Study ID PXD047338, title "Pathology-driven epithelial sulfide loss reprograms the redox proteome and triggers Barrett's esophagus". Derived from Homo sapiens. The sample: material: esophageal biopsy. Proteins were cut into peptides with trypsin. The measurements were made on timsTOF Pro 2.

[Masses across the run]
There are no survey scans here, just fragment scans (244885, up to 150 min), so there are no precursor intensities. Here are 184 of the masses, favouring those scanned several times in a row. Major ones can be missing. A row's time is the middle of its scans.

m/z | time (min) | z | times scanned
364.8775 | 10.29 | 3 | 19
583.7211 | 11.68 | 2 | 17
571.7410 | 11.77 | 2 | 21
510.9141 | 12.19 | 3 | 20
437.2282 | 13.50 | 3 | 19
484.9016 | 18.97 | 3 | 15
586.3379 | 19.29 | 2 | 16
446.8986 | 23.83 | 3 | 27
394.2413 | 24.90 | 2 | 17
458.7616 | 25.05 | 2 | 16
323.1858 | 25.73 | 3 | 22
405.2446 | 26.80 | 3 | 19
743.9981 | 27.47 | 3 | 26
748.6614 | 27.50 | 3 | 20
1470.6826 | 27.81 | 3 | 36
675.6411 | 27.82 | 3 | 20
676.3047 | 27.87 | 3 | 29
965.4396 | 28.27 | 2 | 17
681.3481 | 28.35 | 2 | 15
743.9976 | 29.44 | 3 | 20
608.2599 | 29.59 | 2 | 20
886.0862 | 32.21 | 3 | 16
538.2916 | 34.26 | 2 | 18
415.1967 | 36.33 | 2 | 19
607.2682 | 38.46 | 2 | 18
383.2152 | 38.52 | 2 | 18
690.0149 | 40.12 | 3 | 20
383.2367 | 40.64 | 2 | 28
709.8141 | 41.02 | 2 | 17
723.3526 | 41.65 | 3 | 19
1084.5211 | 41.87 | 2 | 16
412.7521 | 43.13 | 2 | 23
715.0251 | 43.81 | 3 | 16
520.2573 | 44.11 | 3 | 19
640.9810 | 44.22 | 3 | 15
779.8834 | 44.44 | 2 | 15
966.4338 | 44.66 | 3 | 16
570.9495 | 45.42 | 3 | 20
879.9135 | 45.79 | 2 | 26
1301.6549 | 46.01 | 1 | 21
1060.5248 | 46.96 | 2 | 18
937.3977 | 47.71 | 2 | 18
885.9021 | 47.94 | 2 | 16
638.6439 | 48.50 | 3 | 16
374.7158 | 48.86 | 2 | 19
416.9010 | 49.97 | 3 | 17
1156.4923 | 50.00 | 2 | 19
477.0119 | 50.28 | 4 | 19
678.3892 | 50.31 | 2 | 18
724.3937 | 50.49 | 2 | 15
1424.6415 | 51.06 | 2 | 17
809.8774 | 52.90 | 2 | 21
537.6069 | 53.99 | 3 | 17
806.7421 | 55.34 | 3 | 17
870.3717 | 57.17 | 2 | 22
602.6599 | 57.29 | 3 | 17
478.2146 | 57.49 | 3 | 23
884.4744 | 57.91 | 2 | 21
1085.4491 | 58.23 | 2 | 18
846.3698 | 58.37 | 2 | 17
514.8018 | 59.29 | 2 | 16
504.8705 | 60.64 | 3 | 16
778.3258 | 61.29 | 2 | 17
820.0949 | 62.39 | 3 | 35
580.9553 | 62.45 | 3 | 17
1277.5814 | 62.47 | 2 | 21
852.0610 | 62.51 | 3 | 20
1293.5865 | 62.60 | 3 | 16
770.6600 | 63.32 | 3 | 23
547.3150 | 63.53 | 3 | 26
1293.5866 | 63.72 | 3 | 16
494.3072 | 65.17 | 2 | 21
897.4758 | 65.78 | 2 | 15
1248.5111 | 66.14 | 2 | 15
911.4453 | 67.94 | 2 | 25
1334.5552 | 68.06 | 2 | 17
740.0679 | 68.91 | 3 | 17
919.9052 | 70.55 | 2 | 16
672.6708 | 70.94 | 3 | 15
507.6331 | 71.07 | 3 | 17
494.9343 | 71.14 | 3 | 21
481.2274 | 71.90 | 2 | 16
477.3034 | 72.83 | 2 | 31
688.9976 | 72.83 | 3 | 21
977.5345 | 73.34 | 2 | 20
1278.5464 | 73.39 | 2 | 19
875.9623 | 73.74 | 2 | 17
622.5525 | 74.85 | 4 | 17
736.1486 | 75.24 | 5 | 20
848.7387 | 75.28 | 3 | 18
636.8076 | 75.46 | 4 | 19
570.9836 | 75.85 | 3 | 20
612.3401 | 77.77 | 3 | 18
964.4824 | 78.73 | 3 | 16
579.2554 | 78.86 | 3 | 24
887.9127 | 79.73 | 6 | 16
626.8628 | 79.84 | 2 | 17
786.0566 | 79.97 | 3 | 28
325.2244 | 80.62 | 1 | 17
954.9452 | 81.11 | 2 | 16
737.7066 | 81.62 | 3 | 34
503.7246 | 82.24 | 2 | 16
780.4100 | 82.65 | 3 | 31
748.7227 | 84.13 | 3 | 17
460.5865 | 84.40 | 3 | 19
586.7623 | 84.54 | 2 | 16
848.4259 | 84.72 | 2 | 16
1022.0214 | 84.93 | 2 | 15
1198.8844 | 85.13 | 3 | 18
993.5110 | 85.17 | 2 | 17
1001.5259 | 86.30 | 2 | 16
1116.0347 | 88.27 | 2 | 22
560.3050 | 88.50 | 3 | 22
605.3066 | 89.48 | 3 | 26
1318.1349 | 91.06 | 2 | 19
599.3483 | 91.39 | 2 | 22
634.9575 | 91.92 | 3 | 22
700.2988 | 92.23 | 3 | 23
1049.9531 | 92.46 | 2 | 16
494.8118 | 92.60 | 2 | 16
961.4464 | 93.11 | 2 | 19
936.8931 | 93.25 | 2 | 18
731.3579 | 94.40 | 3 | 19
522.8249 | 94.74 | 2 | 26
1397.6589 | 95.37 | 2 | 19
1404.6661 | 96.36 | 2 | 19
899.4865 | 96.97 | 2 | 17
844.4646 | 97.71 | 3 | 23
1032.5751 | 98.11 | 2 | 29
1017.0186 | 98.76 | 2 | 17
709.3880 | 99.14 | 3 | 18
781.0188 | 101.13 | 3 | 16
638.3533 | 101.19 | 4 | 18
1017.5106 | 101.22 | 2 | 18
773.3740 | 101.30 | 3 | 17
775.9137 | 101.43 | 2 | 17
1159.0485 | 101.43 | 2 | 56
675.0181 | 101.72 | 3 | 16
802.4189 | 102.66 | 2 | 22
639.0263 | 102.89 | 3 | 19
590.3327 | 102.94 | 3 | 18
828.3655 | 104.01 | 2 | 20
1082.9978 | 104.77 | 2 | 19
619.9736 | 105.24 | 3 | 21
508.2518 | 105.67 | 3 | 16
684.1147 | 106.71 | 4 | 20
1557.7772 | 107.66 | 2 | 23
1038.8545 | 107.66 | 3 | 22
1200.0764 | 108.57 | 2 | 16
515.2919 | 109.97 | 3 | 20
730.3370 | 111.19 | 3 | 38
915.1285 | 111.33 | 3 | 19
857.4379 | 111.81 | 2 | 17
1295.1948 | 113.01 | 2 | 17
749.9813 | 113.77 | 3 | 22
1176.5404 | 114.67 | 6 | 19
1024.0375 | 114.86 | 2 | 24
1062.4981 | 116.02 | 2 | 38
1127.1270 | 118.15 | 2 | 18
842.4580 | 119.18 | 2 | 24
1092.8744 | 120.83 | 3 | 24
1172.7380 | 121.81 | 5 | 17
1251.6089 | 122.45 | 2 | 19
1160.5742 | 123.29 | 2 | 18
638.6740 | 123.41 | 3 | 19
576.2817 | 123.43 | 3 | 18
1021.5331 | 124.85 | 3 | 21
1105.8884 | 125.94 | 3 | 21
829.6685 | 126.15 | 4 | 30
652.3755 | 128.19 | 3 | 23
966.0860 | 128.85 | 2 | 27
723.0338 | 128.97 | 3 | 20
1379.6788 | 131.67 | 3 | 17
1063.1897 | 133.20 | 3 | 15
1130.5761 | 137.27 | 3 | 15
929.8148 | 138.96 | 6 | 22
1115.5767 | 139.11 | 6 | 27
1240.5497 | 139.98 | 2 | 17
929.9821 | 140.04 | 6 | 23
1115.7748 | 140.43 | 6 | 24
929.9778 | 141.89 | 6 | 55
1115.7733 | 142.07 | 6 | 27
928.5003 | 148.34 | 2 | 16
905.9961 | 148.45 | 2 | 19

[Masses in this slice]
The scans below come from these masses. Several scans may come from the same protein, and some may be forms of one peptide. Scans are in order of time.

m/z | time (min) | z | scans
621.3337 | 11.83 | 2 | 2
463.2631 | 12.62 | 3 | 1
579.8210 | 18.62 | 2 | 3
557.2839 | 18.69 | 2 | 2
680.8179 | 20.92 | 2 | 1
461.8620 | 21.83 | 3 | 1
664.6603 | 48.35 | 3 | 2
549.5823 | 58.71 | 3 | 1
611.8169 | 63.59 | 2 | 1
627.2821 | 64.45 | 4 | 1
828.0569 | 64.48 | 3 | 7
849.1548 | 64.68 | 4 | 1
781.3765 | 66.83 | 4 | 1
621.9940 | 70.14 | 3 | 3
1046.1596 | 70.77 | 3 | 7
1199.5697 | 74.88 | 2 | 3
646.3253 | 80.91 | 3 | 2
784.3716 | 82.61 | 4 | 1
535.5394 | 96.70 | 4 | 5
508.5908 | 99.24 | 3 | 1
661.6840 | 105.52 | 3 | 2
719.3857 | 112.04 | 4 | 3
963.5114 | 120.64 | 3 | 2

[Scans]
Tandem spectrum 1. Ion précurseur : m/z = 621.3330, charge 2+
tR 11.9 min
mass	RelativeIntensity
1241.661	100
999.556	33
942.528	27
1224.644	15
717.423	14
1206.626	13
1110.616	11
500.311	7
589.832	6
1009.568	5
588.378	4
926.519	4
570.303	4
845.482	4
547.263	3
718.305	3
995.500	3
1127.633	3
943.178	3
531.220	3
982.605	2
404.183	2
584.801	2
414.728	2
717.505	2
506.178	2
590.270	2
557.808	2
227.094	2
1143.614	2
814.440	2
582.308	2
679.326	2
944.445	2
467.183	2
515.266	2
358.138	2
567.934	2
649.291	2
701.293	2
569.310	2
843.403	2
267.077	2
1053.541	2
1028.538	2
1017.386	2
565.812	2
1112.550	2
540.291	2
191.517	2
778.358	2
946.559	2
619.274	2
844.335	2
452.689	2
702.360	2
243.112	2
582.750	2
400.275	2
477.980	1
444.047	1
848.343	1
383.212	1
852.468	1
Fragment matches:
588.378 → y5
717.423 → y6 +E
845.482 → y7 +Q
942.528 → y8 +P
999.556 → y9 +G
1127.633 → y10 +Q
243.112 → b2 +NQ
414.728 → y7-NH3++
1241.661 → prec
Best match: NQGPQESVVRK (99%)
Source protein: Periplakin (PPL, O60437)

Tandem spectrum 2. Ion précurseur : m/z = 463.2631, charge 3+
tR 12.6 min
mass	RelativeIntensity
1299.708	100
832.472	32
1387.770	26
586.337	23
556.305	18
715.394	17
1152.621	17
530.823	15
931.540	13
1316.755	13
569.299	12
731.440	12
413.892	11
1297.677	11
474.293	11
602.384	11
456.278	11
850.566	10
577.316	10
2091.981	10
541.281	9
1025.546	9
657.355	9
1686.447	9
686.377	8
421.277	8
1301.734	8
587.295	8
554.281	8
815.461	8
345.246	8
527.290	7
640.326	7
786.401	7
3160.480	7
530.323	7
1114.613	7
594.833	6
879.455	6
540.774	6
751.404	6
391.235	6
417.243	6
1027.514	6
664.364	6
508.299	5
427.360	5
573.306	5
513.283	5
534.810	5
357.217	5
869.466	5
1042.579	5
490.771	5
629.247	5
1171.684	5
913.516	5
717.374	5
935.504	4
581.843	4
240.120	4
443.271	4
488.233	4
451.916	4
Fragment matches:
345.246 → y3 +VVK
474.293 → y4 +E
602.384 → y5 +K
731.440 → y6 +E
832.472 → y7 +T
931.540 → y8 +V
530.323 → y9++ +K
1316.755 → y11 +QE
556.305 → b5
657.355 → b6 +T
786.401 → b7 +E
456.278 → y4-H2O
357.217 → y6-H2O++
815.461 → y7-NH3
586.337 → y10-NH3++
1299.708 → y11-NH3
640.326 → b6-NH3
1025.546 → b9-H2O
1387.770 → prec
488.233 → internal-TEKE
Best match: AQEKVTEKEVVK (99%)
Source protein: Periplakin (PPL, O60437)

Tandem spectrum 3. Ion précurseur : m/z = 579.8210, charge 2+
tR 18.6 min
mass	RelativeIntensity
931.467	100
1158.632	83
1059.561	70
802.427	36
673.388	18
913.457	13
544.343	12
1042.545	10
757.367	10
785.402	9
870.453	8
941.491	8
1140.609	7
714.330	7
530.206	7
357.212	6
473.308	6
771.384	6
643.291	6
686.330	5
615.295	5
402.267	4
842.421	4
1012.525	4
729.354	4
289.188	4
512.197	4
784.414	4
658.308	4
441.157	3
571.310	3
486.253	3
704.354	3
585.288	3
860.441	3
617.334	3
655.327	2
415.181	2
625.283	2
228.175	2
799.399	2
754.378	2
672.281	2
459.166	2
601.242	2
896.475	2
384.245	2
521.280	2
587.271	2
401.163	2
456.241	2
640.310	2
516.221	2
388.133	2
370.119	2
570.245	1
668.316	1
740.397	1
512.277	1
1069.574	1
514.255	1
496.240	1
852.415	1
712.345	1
Fragment matches:
289.188 → y3 +AAK
402.267 → y4 +L
473.308 → y5 +A
544.343 → y6 +A
673.388 → y7 +E
802.427 → y8 +E
931.467 → y9 +E
1059.561 → y10 +K
357.212 → b3 +VKE
486.253 → b4 +E
615.295 → b5 +E
686.330 → b6 +A
757.367 → b7 +A
870.453 → b8 +L
941.491 → b9 +A
1012.525 → b10 +A
784.414 → y8-H2O
785.402 → y8-NH3
913.457 → y9-H2O
1042.545 → y10-NH3
521.280 → y10-H2O++
668.316 → b6-H2O
571.310 → prec-NH3++
1158.632 → prec
388.133 → internal-EEE
401.163 → internal-EEAA
Best match: VKEEEAALAAK (99%)
Source protein: Periplakin (PPL, O60437)

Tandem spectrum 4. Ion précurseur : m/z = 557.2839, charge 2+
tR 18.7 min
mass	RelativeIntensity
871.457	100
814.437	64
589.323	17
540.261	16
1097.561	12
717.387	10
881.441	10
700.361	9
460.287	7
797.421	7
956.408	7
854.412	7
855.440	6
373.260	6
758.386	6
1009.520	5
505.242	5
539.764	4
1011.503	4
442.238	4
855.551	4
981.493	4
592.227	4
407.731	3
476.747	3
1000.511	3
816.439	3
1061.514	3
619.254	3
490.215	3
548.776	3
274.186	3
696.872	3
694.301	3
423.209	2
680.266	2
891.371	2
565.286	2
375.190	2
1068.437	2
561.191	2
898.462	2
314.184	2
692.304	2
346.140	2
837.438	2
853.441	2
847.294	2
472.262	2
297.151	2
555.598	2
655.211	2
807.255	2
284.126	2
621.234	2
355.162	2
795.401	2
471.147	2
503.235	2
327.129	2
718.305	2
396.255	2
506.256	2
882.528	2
Relative to scan 1, this peptide measures about 128.10 Da lighter. Shifted by that mass: that scan's y5 to 460.287 (y4 here), y6 to 589.323 (y5 here), y7 to 717.387 (y6 here), y8 to 814.437 (y7 here), y9 to 871.457 (y8 here).
Fragment matches:
274.186 → y2 +VR
373.260 → y3 +V
460.287 → y4 +S
589.323 → y5 +E
717.387 → y6 +Q
814.437 → y7 +P
407.731 → y7++
871.457 → y8 +G
700.361 → y6-NH3
797.421 → y7-NH3
853.441 → y8-H2O
981.493 → y9-H2O
548.776 → prec-NH3++
355.162 → internal-PQE
Best match: NQGPQESVVR (99%)
Source protein: Periplakin (PPL, O60437)

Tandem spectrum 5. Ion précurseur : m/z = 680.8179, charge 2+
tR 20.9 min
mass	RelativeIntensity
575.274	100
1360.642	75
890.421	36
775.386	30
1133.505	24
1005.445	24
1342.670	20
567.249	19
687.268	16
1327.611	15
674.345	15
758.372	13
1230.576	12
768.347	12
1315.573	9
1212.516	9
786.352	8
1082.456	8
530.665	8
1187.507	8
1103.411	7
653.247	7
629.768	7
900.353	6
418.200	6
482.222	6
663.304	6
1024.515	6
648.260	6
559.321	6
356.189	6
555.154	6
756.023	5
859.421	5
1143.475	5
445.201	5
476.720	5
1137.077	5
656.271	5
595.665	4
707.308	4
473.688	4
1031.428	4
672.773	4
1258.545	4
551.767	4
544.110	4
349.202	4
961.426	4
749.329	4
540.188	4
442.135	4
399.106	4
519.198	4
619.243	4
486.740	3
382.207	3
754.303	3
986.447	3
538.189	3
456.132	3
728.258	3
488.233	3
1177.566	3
Fragment matches:
575.274 → y5
674.345 → y6 +V
775.386 → y7 +T
890.421 → y8 +D
1005.445 → y9 +D
1133.505 → y10 +Q
567.249 → y10++
356.189 → b3 +LNQ
786.352 → b7
758.372 → y7-NH3
768.347 → b7-H2O
1082.456 → b10-NH3
Best match: LNQDDTVPESSR (99%)
Source protein: Periplakin (PPL, O60437)

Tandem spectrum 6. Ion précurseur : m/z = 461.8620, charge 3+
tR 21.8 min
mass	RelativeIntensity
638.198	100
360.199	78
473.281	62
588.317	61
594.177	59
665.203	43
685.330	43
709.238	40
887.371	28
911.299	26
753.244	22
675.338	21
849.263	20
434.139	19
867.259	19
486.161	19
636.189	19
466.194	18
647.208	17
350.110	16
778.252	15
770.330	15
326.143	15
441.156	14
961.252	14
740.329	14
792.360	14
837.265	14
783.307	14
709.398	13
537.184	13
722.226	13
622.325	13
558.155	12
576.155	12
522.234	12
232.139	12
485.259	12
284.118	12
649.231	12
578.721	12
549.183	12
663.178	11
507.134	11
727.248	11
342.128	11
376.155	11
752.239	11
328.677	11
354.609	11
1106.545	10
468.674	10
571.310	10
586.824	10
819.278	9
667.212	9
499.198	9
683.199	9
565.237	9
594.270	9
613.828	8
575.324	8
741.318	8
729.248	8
Fragment matches:
232.139 → y2 +GR
360.199 → y3 +Q
473.281 → y4 +L
588.317 → y5 +D
675.338 → y6 +S
638.198 → b6
709.238 → b7 +A
911.299 → b9 +SD
778.252 → b8-H2O
Best match: TENPGDASDLQGR and an aluminium ion in place of three protons (+23.958 Da), position not fixed by the fragments (90%)
Source protein: Periplakin (PPL, O60437)

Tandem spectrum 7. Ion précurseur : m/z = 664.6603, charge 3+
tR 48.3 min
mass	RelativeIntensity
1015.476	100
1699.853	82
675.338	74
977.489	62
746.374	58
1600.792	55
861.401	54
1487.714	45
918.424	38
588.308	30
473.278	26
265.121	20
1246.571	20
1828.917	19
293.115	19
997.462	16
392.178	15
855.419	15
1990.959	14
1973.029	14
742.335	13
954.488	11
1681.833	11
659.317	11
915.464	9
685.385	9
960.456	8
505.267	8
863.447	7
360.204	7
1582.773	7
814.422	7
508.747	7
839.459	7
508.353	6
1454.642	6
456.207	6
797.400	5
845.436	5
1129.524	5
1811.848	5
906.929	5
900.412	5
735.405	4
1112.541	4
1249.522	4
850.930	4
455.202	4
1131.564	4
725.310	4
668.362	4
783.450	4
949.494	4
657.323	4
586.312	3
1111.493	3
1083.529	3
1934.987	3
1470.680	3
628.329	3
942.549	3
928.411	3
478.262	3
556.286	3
Compared with scan 6, the neutral mass is about 608.39 Da heavier. Shared peaks include that scan's y3, y4, y5 and y6. Shifted by that mass: that scan's b6 to 1246.571 (b11 here).
Fragment matches:
360.204 → y3 +QGR
473.278 → y4 +L
588.308 → y5 +D
675.338 → y6 +S
746.374 → y7 +A
861.401 → y8 +D
918.424 → y9 +G
1015.476 → y10 +P
1129.524 → y11 +N
1487.714 → y14 +KTE
1600.792 → y15 +L
1699.853 → y16 +V
1828.917 → y17 +E
293.115 → b2 +YE
392.178 → b3 +V
505.267 → b4 +L
863.447 → b7 +KTE
977.489 → b8 +N
1131.564 → b10 +PG
1246.571 → b11 +D
659.317 → b12++ +A
657.323 → y6-H2O
900.412 → y9-H2O
997.462 → y10-H2O
1111.493 → y11-H2O
1470.680 → y14-NH3
1582.773 → y15-H2O
1681.833 → y16-H2O
1811.848 → y17-NH3
845.436 → b7-H2O
960.456 → b8-NH3
265.121 → a2
949.494 → a8
Best match: YEVLKTENPGDASDLQGR (99%)
Source protein: Periplakin (PPL, O60437)

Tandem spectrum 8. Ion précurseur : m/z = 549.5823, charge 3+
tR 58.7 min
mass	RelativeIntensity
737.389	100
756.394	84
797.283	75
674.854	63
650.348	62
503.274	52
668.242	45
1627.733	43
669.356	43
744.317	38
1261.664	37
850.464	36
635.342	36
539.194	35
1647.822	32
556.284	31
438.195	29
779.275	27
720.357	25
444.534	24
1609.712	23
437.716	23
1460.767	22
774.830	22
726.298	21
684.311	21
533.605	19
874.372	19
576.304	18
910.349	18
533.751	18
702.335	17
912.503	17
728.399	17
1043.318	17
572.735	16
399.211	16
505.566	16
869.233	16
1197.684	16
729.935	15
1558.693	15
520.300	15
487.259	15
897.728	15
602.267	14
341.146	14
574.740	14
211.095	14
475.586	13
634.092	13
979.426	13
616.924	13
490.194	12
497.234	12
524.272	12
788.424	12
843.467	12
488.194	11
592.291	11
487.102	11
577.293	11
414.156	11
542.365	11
Fragment matches:
503.274 → y4
650.348 → y5 +F
737.389 → y6 +S
850.464 → y7 +L
539.194 → b4
668.242 → b5 +E
797.283 → b6 +E
910.349 → b7 +L
572.735 → b9++ +SF
720.357 → y6-NH3
779.275 → b6-H2O
490.194 → b8-H2O++
684.311 → b11-H2O++
Best match: EKQEEELSFLQDK with an aluminium ion in place of three protons (+23.958 Da) (unlocalised) (90%)
Source protein: Periplakin (PPL, O60437)

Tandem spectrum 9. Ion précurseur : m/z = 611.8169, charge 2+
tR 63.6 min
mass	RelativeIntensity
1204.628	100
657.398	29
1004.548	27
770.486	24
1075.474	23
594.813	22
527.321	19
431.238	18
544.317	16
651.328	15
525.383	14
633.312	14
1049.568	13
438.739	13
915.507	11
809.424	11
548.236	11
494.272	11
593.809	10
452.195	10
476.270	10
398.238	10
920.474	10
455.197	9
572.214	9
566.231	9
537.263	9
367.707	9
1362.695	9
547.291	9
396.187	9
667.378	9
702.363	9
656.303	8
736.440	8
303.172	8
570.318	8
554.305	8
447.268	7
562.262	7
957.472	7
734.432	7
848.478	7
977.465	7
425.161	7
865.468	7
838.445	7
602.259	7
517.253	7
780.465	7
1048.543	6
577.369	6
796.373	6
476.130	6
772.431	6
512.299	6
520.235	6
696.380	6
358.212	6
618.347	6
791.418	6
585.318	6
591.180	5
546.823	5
Fragment matches: no ion series assigned
Best match: none found

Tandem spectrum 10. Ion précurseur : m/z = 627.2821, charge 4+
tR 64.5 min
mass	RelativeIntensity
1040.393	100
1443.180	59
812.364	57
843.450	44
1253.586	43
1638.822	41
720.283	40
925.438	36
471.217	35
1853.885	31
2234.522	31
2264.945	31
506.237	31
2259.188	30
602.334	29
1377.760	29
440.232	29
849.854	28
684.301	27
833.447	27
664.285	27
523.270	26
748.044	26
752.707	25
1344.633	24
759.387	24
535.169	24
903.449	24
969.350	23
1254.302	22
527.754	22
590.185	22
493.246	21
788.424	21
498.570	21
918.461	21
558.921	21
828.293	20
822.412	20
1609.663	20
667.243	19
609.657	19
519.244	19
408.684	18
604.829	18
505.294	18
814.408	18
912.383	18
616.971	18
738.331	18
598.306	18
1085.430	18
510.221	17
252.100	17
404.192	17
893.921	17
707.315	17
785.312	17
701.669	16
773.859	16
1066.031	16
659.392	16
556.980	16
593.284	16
Fragment matches:
440.232 → y3 +HQR
684.301 → y5 +ED
812.364 → y6 +Q
925.438 → y7 +L
1344.633 → y10 +YQQ
893.921 → y14++
2264.945 → y18
720.283 → b6
Best match: LQNDPQLEAEYQQLQEDHQR plus an aluminium ion in place of three protons (+23.958 Da), site not determined (40%)
Source protein: Periplakin (PPL, O60437), if the peptide is right

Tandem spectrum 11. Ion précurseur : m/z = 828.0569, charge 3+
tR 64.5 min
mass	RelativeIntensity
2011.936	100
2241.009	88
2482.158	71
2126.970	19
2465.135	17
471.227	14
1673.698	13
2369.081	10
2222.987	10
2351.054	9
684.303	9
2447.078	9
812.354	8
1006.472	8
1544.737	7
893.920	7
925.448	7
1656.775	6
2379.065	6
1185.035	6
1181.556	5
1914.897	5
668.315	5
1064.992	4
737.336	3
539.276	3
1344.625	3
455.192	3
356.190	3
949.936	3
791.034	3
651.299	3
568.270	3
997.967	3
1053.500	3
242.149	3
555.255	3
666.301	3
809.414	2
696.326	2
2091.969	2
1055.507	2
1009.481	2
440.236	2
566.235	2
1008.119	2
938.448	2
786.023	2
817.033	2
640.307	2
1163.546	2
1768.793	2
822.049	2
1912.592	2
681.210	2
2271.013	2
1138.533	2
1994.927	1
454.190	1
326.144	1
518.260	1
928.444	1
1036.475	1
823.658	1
Fragment matches:
440.236 → y3 +HQR
555.255 → y4 +D
684.303 → y5 +E
812.354 → y6 +Q
925.448 → y7 +L
1053.500 → y8 +Q
1181.556 → y9 +Q
1344.625 → y10 +Y
737.336 → y11++ +E
893.920 → y14++ +LEA
1914.897 → y15 +Q
2011.936 → y16 +P
1006.472 → y16++
2126.970 → y17 +D
2241.009 → y18 +N
2369.081 → y19 +Q
1185.035 → y19++
242.149 → b2 +LQ
356.190 → b3 +N
471.227 → b4 +D
568.270 → b5 +P
696.326 → b6 +Q
809.414 → b7 +L
938.448 → b8 +E
1009.481 → b9 +A
1138.533 → b10 +E
666.301 → y5-H2O
1036.475 → y8-NH3
518.260 → y8-H2O++
1163.546 → y9-H2O
1768.793 → y14-H2O
1994.927 → y16-NH3
997.967 → y16-NH3++
2222.987 → y18-H2O
2351.054 → y19-H2O
454.190 → b4-NH3
822.049 → prec-H2O+++
2482.158 → prec
539.276 → internal-PQLEA
Best match: LQNDPQLEAEYQQLQEDHQR (99%)
Source protein: Periplakin (PPL, O60437)

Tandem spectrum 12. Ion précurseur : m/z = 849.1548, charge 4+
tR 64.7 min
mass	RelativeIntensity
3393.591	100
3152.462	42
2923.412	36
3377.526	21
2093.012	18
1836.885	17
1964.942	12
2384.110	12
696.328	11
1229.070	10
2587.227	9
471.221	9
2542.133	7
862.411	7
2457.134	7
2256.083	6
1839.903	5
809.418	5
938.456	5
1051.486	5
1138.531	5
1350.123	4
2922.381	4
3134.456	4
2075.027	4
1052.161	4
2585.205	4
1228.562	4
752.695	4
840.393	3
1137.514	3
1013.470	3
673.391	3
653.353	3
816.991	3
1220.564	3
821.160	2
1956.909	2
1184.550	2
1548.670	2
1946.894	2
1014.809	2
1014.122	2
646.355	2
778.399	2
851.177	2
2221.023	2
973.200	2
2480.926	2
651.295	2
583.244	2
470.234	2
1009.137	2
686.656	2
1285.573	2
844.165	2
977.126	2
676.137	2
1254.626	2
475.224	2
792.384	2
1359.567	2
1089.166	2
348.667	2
Fragment matches:
673.391 → y5
862.411 → y13++
1836.885 → y14 +L
1964.942 → y15 +Q
2093.012 → y16 +Q
2256.083 → y17 +Y
752.695 → y17+++
1228.562 → y19++ +AE
2585.205 → y20 +E
2923.412 → y23 +PQL
1013.470 → y24+++ +D
3152.462 → y25 +N
1051.486 → y25+++
471.221 → b4
696.328 → b6 +PQ
809.418 → b7 +L
938.456 → b8 +E
1138.531 → b10 +AE
2075.027 → y16-H2O
1184.550 → y18-NH3++
3134.456 → y25-H2O
792.384 → b7-NH3
3393.591 → prec
1229.070 → y19++ 13C
Best match: LQNDPQLEAEYQQLQE[Methyl]DHQRQDQLREK (10%); alternatively LQNDPQLEAEYQQLQEDHQR[Methyl]QDQLREK (10%); alternatively LQNDPQLEAEYQQLQEDHQRQD[Methyl]QLREK (10%); alternatively LQNDPQLEAEYQQLQED[Methyl]HQRQDQLREK (10%)
Source protein: Periplakin (PPL, O60437), if the peptide is right

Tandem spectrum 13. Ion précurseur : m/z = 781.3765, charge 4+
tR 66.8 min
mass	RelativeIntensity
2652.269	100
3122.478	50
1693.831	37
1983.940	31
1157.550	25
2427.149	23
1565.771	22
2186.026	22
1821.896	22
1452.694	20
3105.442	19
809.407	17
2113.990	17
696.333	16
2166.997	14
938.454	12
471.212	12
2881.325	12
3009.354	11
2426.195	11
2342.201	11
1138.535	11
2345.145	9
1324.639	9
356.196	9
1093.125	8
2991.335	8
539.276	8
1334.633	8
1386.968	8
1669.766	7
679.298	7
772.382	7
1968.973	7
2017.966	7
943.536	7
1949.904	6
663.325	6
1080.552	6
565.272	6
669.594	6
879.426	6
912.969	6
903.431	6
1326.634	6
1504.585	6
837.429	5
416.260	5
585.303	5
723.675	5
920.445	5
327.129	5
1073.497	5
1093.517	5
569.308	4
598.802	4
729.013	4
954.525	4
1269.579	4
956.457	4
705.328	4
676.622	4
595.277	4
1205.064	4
Against scan 11, the neutral mass is about 640.33 Da heavier. Recurring here: that scan's b3, b6, b7, b8 and b10. Moved by the same mass: scan 11's y3 to 1080.552 (y8 here), y5 to 1324.639 (y10 here), y6 to 1452.694 (y11 here), y7 to 1565.771 (y12 here), y8 to 1693.831 (y13 here).
Fragment matches:
416.260 → y3 +QLR
1080.552 → y8
1324.639 → y10 +ED
1452.694 → y11 +Q
1565.771 → y12 +L
1693.831 → y13 +Q
1821.896 → y14 +Q
2113.990 → y16 +EY
705.328 → y16+++
729.013 → y17+++ +A
1157.550 → y18++ +E
2427.149 → y19 +L
2652.269 → y21 +PQ
1326.634 → y21++
2881.325 → y23 +ND
3009.354 → y24 +Q
356.196 → b3 +LQN
471.212 → b4 +D
696.333 → b6 +PQ
809.407 → b7 +L
938.454 → b8 +E
1138.535 → b10 +AE
2166.997 → y17-H2O
1205.064 → y19-H2O++
1269.579 → y20-NH3++
2991.335 → y24-H2O
679.298 → b6-NH3
920.445 → b8-H2O
3122.478 → prec
327.129 → internal-NDP
539.276 → internal-PQLEA
Best match: LQNDPQLEAEYQQLQEDHQRQDQLR (99%)
Source protein: Periplakin (PPL, O60437)

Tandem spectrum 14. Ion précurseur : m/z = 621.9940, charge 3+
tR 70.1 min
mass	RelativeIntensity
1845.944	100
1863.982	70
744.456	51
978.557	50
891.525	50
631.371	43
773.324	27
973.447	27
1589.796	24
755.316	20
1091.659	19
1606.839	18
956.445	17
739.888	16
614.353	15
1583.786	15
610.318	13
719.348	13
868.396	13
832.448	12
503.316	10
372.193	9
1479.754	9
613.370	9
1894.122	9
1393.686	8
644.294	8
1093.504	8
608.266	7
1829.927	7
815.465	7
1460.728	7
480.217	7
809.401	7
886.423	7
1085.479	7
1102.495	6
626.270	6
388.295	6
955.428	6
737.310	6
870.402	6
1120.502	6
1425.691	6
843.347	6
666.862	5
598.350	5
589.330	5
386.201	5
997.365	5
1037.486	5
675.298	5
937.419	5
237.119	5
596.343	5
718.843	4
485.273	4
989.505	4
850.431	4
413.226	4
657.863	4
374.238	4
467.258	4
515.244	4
Fragment matches:
388.295 → y3 +KLK
503.316 → y4 +D
631.371 → y5 +Q
744.456 → y6 +L
891.525 → y7 +F
978.557 → y8 +S
1091.659 → y9 +L
739.888 → y12++ +EEE
1606.839 → y13 +Q
386.201 → b3 +EKQ
515.244 → b4 +E
644.294 → b5 +E
773.324 → b6 +E
886.423 → b7 +L
973.447 → b8 +S
1120.502 → b9 +F
613.370 → y5-H2O
614.353 → y5-NH3
666.862 → y11-NH3++
1589.796 → y13-NH3
626.270 → b5-H2O
755.316 → b6-H2O
868.396 → b7-H2O
955.428 → b8-H2O
1102.495 → b9-H2O
850.431 → b14-H2O++
485.273 → internal-LQDK
Best match: EKQEEELSFLQDKLK (99%)
Source protein: Periplakin (PPL, O60437)

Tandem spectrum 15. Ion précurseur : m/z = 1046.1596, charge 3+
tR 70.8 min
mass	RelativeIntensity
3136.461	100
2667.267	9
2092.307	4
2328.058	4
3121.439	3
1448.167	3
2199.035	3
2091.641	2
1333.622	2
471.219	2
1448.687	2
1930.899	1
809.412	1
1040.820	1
Fragment matches:
2199.035 → y17
2328.058 → y18 +E
1333.622 → y21++ +PQL
1448.167 → y23++ +ND
471.219 → b4
809.412 → b7 +PQL
1448.687 → y11-H2O
3136.461 → prec
Best match: LQNDPQLEAEYQQLQE[Methyl]DHQRQDQLR (10%); alternatively LQNDPQLEAEYQQLQEDHQR[Methyl]QDQLR (10%); alternatively LQNDPQLEAEYQQLQED[Methyl]HQRQDQLR (5%); alternatively LQNDPQLEAEYQQLQEDHQRQD[Methyl]QLR (5%)
Source protein: Periplakin (PPL, O60437), if the peptide is right

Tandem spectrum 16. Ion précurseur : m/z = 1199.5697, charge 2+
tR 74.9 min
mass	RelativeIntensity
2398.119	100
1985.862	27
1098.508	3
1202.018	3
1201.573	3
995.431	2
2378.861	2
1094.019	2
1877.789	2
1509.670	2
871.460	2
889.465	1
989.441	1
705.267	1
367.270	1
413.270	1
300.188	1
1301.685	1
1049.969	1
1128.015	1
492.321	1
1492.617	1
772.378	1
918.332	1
Fragment matches:
1509.670 → y13
1985.862 → y17
1049.969 → y18++ +I
300.188 → b3 +LVS
413.270 → b4 +I
889.465 → b8
1492.617 → y13-NH3
492.321 → b5-H2O
871.460 → b8-H2O
2398.119 → prec
Best match: LVSIPSYEPQETDSLSQM[Oxidation]ETK (55%)
Source protein: Periplakin (PPL, O60437), if the peptide is right

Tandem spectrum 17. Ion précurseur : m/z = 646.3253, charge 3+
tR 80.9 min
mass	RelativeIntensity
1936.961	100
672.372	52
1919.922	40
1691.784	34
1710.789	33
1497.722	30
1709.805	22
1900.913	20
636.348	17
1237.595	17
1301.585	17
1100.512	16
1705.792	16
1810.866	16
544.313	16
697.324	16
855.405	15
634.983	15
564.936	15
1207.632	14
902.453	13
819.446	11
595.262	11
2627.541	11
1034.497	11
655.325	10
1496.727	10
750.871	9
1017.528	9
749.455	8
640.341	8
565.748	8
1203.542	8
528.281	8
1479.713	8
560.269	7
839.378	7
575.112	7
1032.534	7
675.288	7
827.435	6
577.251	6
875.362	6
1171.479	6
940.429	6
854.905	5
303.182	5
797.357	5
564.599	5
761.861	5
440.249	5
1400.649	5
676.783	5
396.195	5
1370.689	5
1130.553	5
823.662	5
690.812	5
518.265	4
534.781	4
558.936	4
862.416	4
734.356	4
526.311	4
Fragment matches:
303.182 → y2 +QR
544.313 → y4 +QL
672.372 → y5 +Q
819.446 → y6 +F
518.265 → y8++ +ES
1301.585 → y10 +LE[Cation:Al]
1400.649 → y11 +V
1497.722 → y12 +P
1709.805 → y14 +PD
855.405 → y14++
440.249 → b4
749.455 → b7 +PVL
902.453 → b8 +E[Cation:Al]
697.324 → b12++
526.311 → y4-H2O
1017.528 → y8-H2O
1171.479 → y9-NH3
1479.713 → y12-H2O
1691.784 → y14-H2O
1100.512 → b10-H2O
1936.961 → prec
675.288 → internal-PDPVLE[Cation:Al]
Best match: KVPDPVLEESFQQLQR + an aluminium ion in place of three protons (+23.958 Da) (site open) (90%)
Source protein: Periplakin (PPL, O60437)

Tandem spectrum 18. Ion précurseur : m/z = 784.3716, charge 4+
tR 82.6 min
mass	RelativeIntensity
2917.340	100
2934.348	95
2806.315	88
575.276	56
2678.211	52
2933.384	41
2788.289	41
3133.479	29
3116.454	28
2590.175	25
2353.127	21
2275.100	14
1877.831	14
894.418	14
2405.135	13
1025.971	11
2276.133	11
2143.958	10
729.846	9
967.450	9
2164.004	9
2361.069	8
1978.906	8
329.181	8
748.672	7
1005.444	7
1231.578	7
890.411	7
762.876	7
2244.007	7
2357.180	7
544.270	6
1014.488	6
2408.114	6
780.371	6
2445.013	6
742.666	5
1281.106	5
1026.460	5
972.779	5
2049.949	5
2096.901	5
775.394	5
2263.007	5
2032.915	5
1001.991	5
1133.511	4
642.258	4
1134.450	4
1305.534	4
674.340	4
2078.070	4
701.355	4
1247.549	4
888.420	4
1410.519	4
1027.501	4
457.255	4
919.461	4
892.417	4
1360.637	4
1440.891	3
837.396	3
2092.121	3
Relative to scan 5, the neutral mass is about 1773.84 Da heavier. The peaks in common include scan 5's y5, y6, y7, y8, y9 and y10.
Fragment matches:
575.276 → y5
674.340 → y6 +V
775.394 → y7 +T
890.411 → y8 +D
1005.444 → y9 +D
1133.511 → y10 +Q
1247.549 → y11 +N
1360.637 → y12 +L
1877.831 → y16
1978.906 → y17 +T
2049.949 → y18 +A
2276.133 → y20 +LL
2405.135 → y21 +E
2678.211 → y23 +SW
2806.315 → y24 +Q
2934.348 → y25 +Q
329.181 → b3 +SLQ
544.270 → b5 +QS
2032.915 → y18-NH3
2788.289 → y24-H2O
2917.340 → y25-NH3
Best match: SLQQSWELLATHENHLNQDDTVPESSR (99%)
Source protein: Periplakin (PPL, O60437)

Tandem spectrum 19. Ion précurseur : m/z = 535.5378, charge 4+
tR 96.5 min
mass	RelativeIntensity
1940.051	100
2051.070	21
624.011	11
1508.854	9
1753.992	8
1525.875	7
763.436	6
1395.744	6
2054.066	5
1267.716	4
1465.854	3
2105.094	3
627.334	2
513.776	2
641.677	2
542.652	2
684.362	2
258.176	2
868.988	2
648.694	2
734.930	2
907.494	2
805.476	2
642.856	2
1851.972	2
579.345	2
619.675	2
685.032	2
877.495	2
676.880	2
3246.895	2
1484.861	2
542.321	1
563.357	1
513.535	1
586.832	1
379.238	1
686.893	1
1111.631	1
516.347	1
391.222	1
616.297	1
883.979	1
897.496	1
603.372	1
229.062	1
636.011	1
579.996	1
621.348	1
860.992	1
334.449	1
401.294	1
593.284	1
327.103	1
Fragment matches:
258.176 → y4++
379.238 → y6++ +LE
391.222 → y9+++ +REE
1525.875 → y12 +LQL
763.436 → y12++
542.321 → y13+++ +V
1753.992 → y14 +E
877.495 → y14++
1940.051 → y16 +AD
627.334 → b11++
1267.716 → y10-NH3
1508.854 → y12-NH3
868.988 → y14-NH3++
1851.972 → y15-NH3
2051.070 → y17-NH3
542.652 → y13+++ 13C
Best match: AQADEVLQLREELEALRR (90%)
Source protein: Periplakin (PPL, O60437)

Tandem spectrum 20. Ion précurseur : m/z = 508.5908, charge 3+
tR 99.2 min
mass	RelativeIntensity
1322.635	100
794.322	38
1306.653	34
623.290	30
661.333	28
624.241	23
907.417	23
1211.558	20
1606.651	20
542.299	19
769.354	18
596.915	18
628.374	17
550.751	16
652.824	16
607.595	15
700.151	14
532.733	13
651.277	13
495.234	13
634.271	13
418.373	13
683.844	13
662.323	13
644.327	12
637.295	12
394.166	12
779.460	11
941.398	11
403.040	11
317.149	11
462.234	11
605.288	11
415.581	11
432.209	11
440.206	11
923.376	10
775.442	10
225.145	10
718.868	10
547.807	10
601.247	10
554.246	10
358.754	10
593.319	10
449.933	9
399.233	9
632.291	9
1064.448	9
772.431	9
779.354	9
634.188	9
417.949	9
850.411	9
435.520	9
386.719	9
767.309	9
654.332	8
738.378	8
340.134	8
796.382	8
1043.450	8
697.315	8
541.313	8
Fragment matches:
772.431 → y7
386.719 → y7++
662.323 → y12++
718.868 → y13++ +L
623.290 → b6
399.233 → y4-H2O
605.288 → b6-H2O
Best match: SLLGEVEQNLQAAK with an aluminium ion in place of three protons (+23.958 Da); the site is not settled (40%)
Source protein: Periplakin (PPL, O60437), if the peptide is right

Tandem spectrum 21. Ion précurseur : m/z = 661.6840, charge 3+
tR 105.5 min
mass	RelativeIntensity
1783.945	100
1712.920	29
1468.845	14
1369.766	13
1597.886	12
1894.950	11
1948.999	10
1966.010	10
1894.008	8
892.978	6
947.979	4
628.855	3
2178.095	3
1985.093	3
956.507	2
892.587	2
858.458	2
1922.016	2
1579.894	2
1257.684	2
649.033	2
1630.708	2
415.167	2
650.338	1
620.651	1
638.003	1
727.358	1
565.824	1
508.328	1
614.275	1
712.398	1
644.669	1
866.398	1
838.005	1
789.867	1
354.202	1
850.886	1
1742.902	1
Relative to scan 19, this peptide measures about 156.09 Da lighter. Shifted by that mass: that scan's y12 to 1369.766 (y11 here), y14 to 1597.886 (y13 here), y16 to 1783.945 (y15 here).
Fragment matches:
628.855 → y10++
1369.766 → y11 +L
1468.845 → y12 +V
1597.886 → y13 +E
1712.920 → y14 +D
1783.945 → y15 +A
956.507 → y16++ +Q
638.003 → y16+++
614.275 → b6
727.358 → b7 +L
712.398 → y6-H2O
1579.894 → y13-H2O
1894.008 → y16-H2O
Best match: AQADEVLQLREELEALR (90%)
Source protein: Periplakin (PPL, O60437)

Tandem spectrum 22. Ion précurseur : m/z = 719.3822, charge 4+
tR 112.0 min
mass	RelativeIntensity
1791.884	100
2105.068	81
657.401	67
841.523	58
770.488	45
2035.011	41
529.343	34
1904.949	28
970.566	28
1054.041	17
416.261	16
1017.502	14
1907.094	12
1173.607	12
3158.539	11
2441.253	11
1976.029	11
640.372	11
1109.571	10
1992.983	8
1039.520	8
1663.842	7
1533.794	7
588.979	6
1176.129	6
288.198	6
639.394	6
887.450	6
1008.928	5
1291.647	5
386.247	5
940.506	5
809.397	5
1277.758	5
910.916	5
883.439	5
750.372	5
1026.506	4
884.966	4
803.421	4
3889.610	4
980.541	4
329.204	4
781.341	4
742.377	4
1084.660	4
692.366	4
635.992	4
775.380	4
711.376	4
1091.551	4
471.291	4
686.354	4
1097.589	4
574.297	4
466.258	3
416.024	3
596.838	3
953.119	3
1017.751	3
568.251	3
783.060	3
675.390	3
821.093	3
Fragment matches:
288.198 → y2 +LR
416.261 → y3 +Q
529.343 → y4 +L
657.401 → y5 +Q
329.204 → y5++
770.488 → y6 +L
841.523 → y7 +A
970.566 → y8 +E
1533.794 → b13
1791.884 → b15 +EE
1904.949 → b16 +L
1017.502 → b17++ +E
2105.068 → b18 +A
1109.571 → b19++ +L
1173.607 → b20++ +Q
640.372 → y5-NH3
887.450 → b15-H2O++
2441.253 → b21-H2O
Best match: TLAEEQHKNQLLQEELEALQLQLR (90%)
Source protein: Periplakin (PPL, O60437)

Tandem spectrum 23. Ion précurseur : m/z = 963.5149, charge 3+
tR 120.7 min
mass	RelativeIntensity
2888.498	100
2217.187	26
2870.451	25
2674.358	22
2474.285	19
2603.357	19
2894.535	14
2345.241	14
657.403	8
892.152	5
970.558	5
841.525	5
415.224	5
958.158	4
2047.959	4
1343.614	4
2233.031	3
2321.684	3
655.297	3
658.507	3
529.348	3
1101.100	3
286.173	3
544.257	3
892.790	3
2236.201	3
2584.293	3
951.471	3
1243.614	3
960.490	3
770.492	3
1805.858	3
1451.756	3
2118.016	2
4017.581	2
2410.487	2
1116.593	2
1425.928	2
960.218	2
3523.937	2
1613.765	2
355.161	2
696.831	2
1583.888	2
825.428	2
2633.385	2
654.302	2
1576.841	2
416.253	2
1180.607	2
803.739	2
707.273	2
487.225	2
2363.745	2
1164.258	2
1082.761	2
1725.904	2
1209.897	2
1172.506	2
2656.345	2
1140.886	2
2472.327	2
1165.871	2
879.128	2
Fragment matches:
529.348 → y4
657.403 → y5 +Q
770.492 → y6 +L
841.525 → y7 +A
970.558 → y8 +E
2603.357 → y21
286.173 → b3 +TLA
415.224 → b4 +E
544.257 → b5 +E
1116.593 → b19++
1180.607 → b20++ +Q
654.302 → b6-H2O
655.297 → b6-NH3
951.471 → b16-NH3++
2584.293 → b22-NH3
Best match: TLAEEQHKNQLLQEE[Methyl]LEALQLQLR (15%); alternatively TLAEEQHK[Methyl]NQLLQEELEALQLQLR (10%); alternatively TLAEEQHKNQLLQE[Methyl]ELEALQLQLR (10%)
Source protein: Periplakin (PPL, O60437), if the peptide is right

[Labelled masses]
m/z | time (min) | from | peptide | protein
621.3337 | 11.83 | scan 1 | NQGPQESVVRK | PPL
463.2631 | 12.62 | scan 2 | AQEKVTEKEVVK | PPL
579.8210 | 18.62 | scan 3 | VKEEEAALAAK | PPL
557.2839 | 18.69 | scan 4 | NQGPQESVVR | PPL
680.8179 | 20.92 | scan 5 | LNQDDTVPESSR | PPL
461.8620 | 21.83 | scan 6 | TENPGDASDLQGR and an aluminium ion in place of three protons (+23.958 Da), position not fixed by the fragments | PPL
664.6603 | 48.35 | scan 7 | YEVLKTENPGDASDLQGR | PPL
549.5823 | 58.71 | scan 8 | EKQEEELSFLQDK + an aluminium ion in place of three protons (+23.958 Da) (site open) | PPL
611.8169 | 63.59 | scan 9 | no label | -
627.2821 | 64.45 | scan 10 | LQNDPQLEAEYQQLQEDHQR, carrying an aluminium ion in place of three protons (+23.958 Da) at an undetermined site (only a guess) | PPL, if the peptide is right
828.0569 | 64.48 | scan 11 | LQNDPQLEAEYQQLQEDHQR | PPL
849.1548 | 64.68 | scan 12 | LQNDPQLEAEYQQLQE[Methyl]DHQRQDQLREK (only a guess) | PPL, if the peptide is right
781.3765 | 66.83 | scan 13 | LQNDPQLEAEYQQLQEDHQRQDQLR | PPL
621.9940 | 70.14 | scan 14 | EKQEEELSFLQDKLK | PPL
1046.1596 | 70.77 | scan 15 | LQNDPQLEAEYQQLQE[Methyl]DHQRQDQLR (only a guess) | PPL, if the peptide is right
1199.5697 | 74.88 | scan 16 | LVSIPSYEPQETDSLSQM[Oxidation]ETK (uncertain) | PPL, if the peptide is right
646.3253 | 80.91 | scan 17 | KVPDPVLEESFQQLQR, carrying an aluminium ion in place of three protons (+23.958 Da) at an undetermined site | PPL
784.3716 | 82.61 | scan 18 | SLQQSWELLATHENHLNQDDTVPESSR | PPL
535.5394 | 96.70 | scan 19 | AQADEVLQLREELEALRR | PPL
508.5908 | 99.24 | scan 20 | SLLGEVEQNLQAAK + an aluminium ion in place of three protons (+23.958 Da) (site open) (only a guess) | PPL, if the peptide is right
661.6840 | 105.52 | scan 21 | AQADEVLQLREELEALR | PPL
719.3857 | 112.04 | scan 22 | TLAEEQHKNQLLQEELEALQLQLR | PPL
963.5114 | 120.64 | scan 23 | TLAEEQHKNQLLQEE[Methyl]LEALQLQLR (only a guess) | PPL, if the peptide is right

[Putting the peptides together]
- Scans 1, 2, 3, 4, 5, 6, 7, 8, 11, 13, 14, 17, 18, 19, 21 and 22: 16 peptides of Periplakin (PPL, O60437). These scans cover residues 488-505, 620-646, 835-845, 925-935, 940-979, 1005-1022 and 1048-1099 of its 1756 residues. Scans 10, 12, 15, 16, 20 and 23 may belong here too.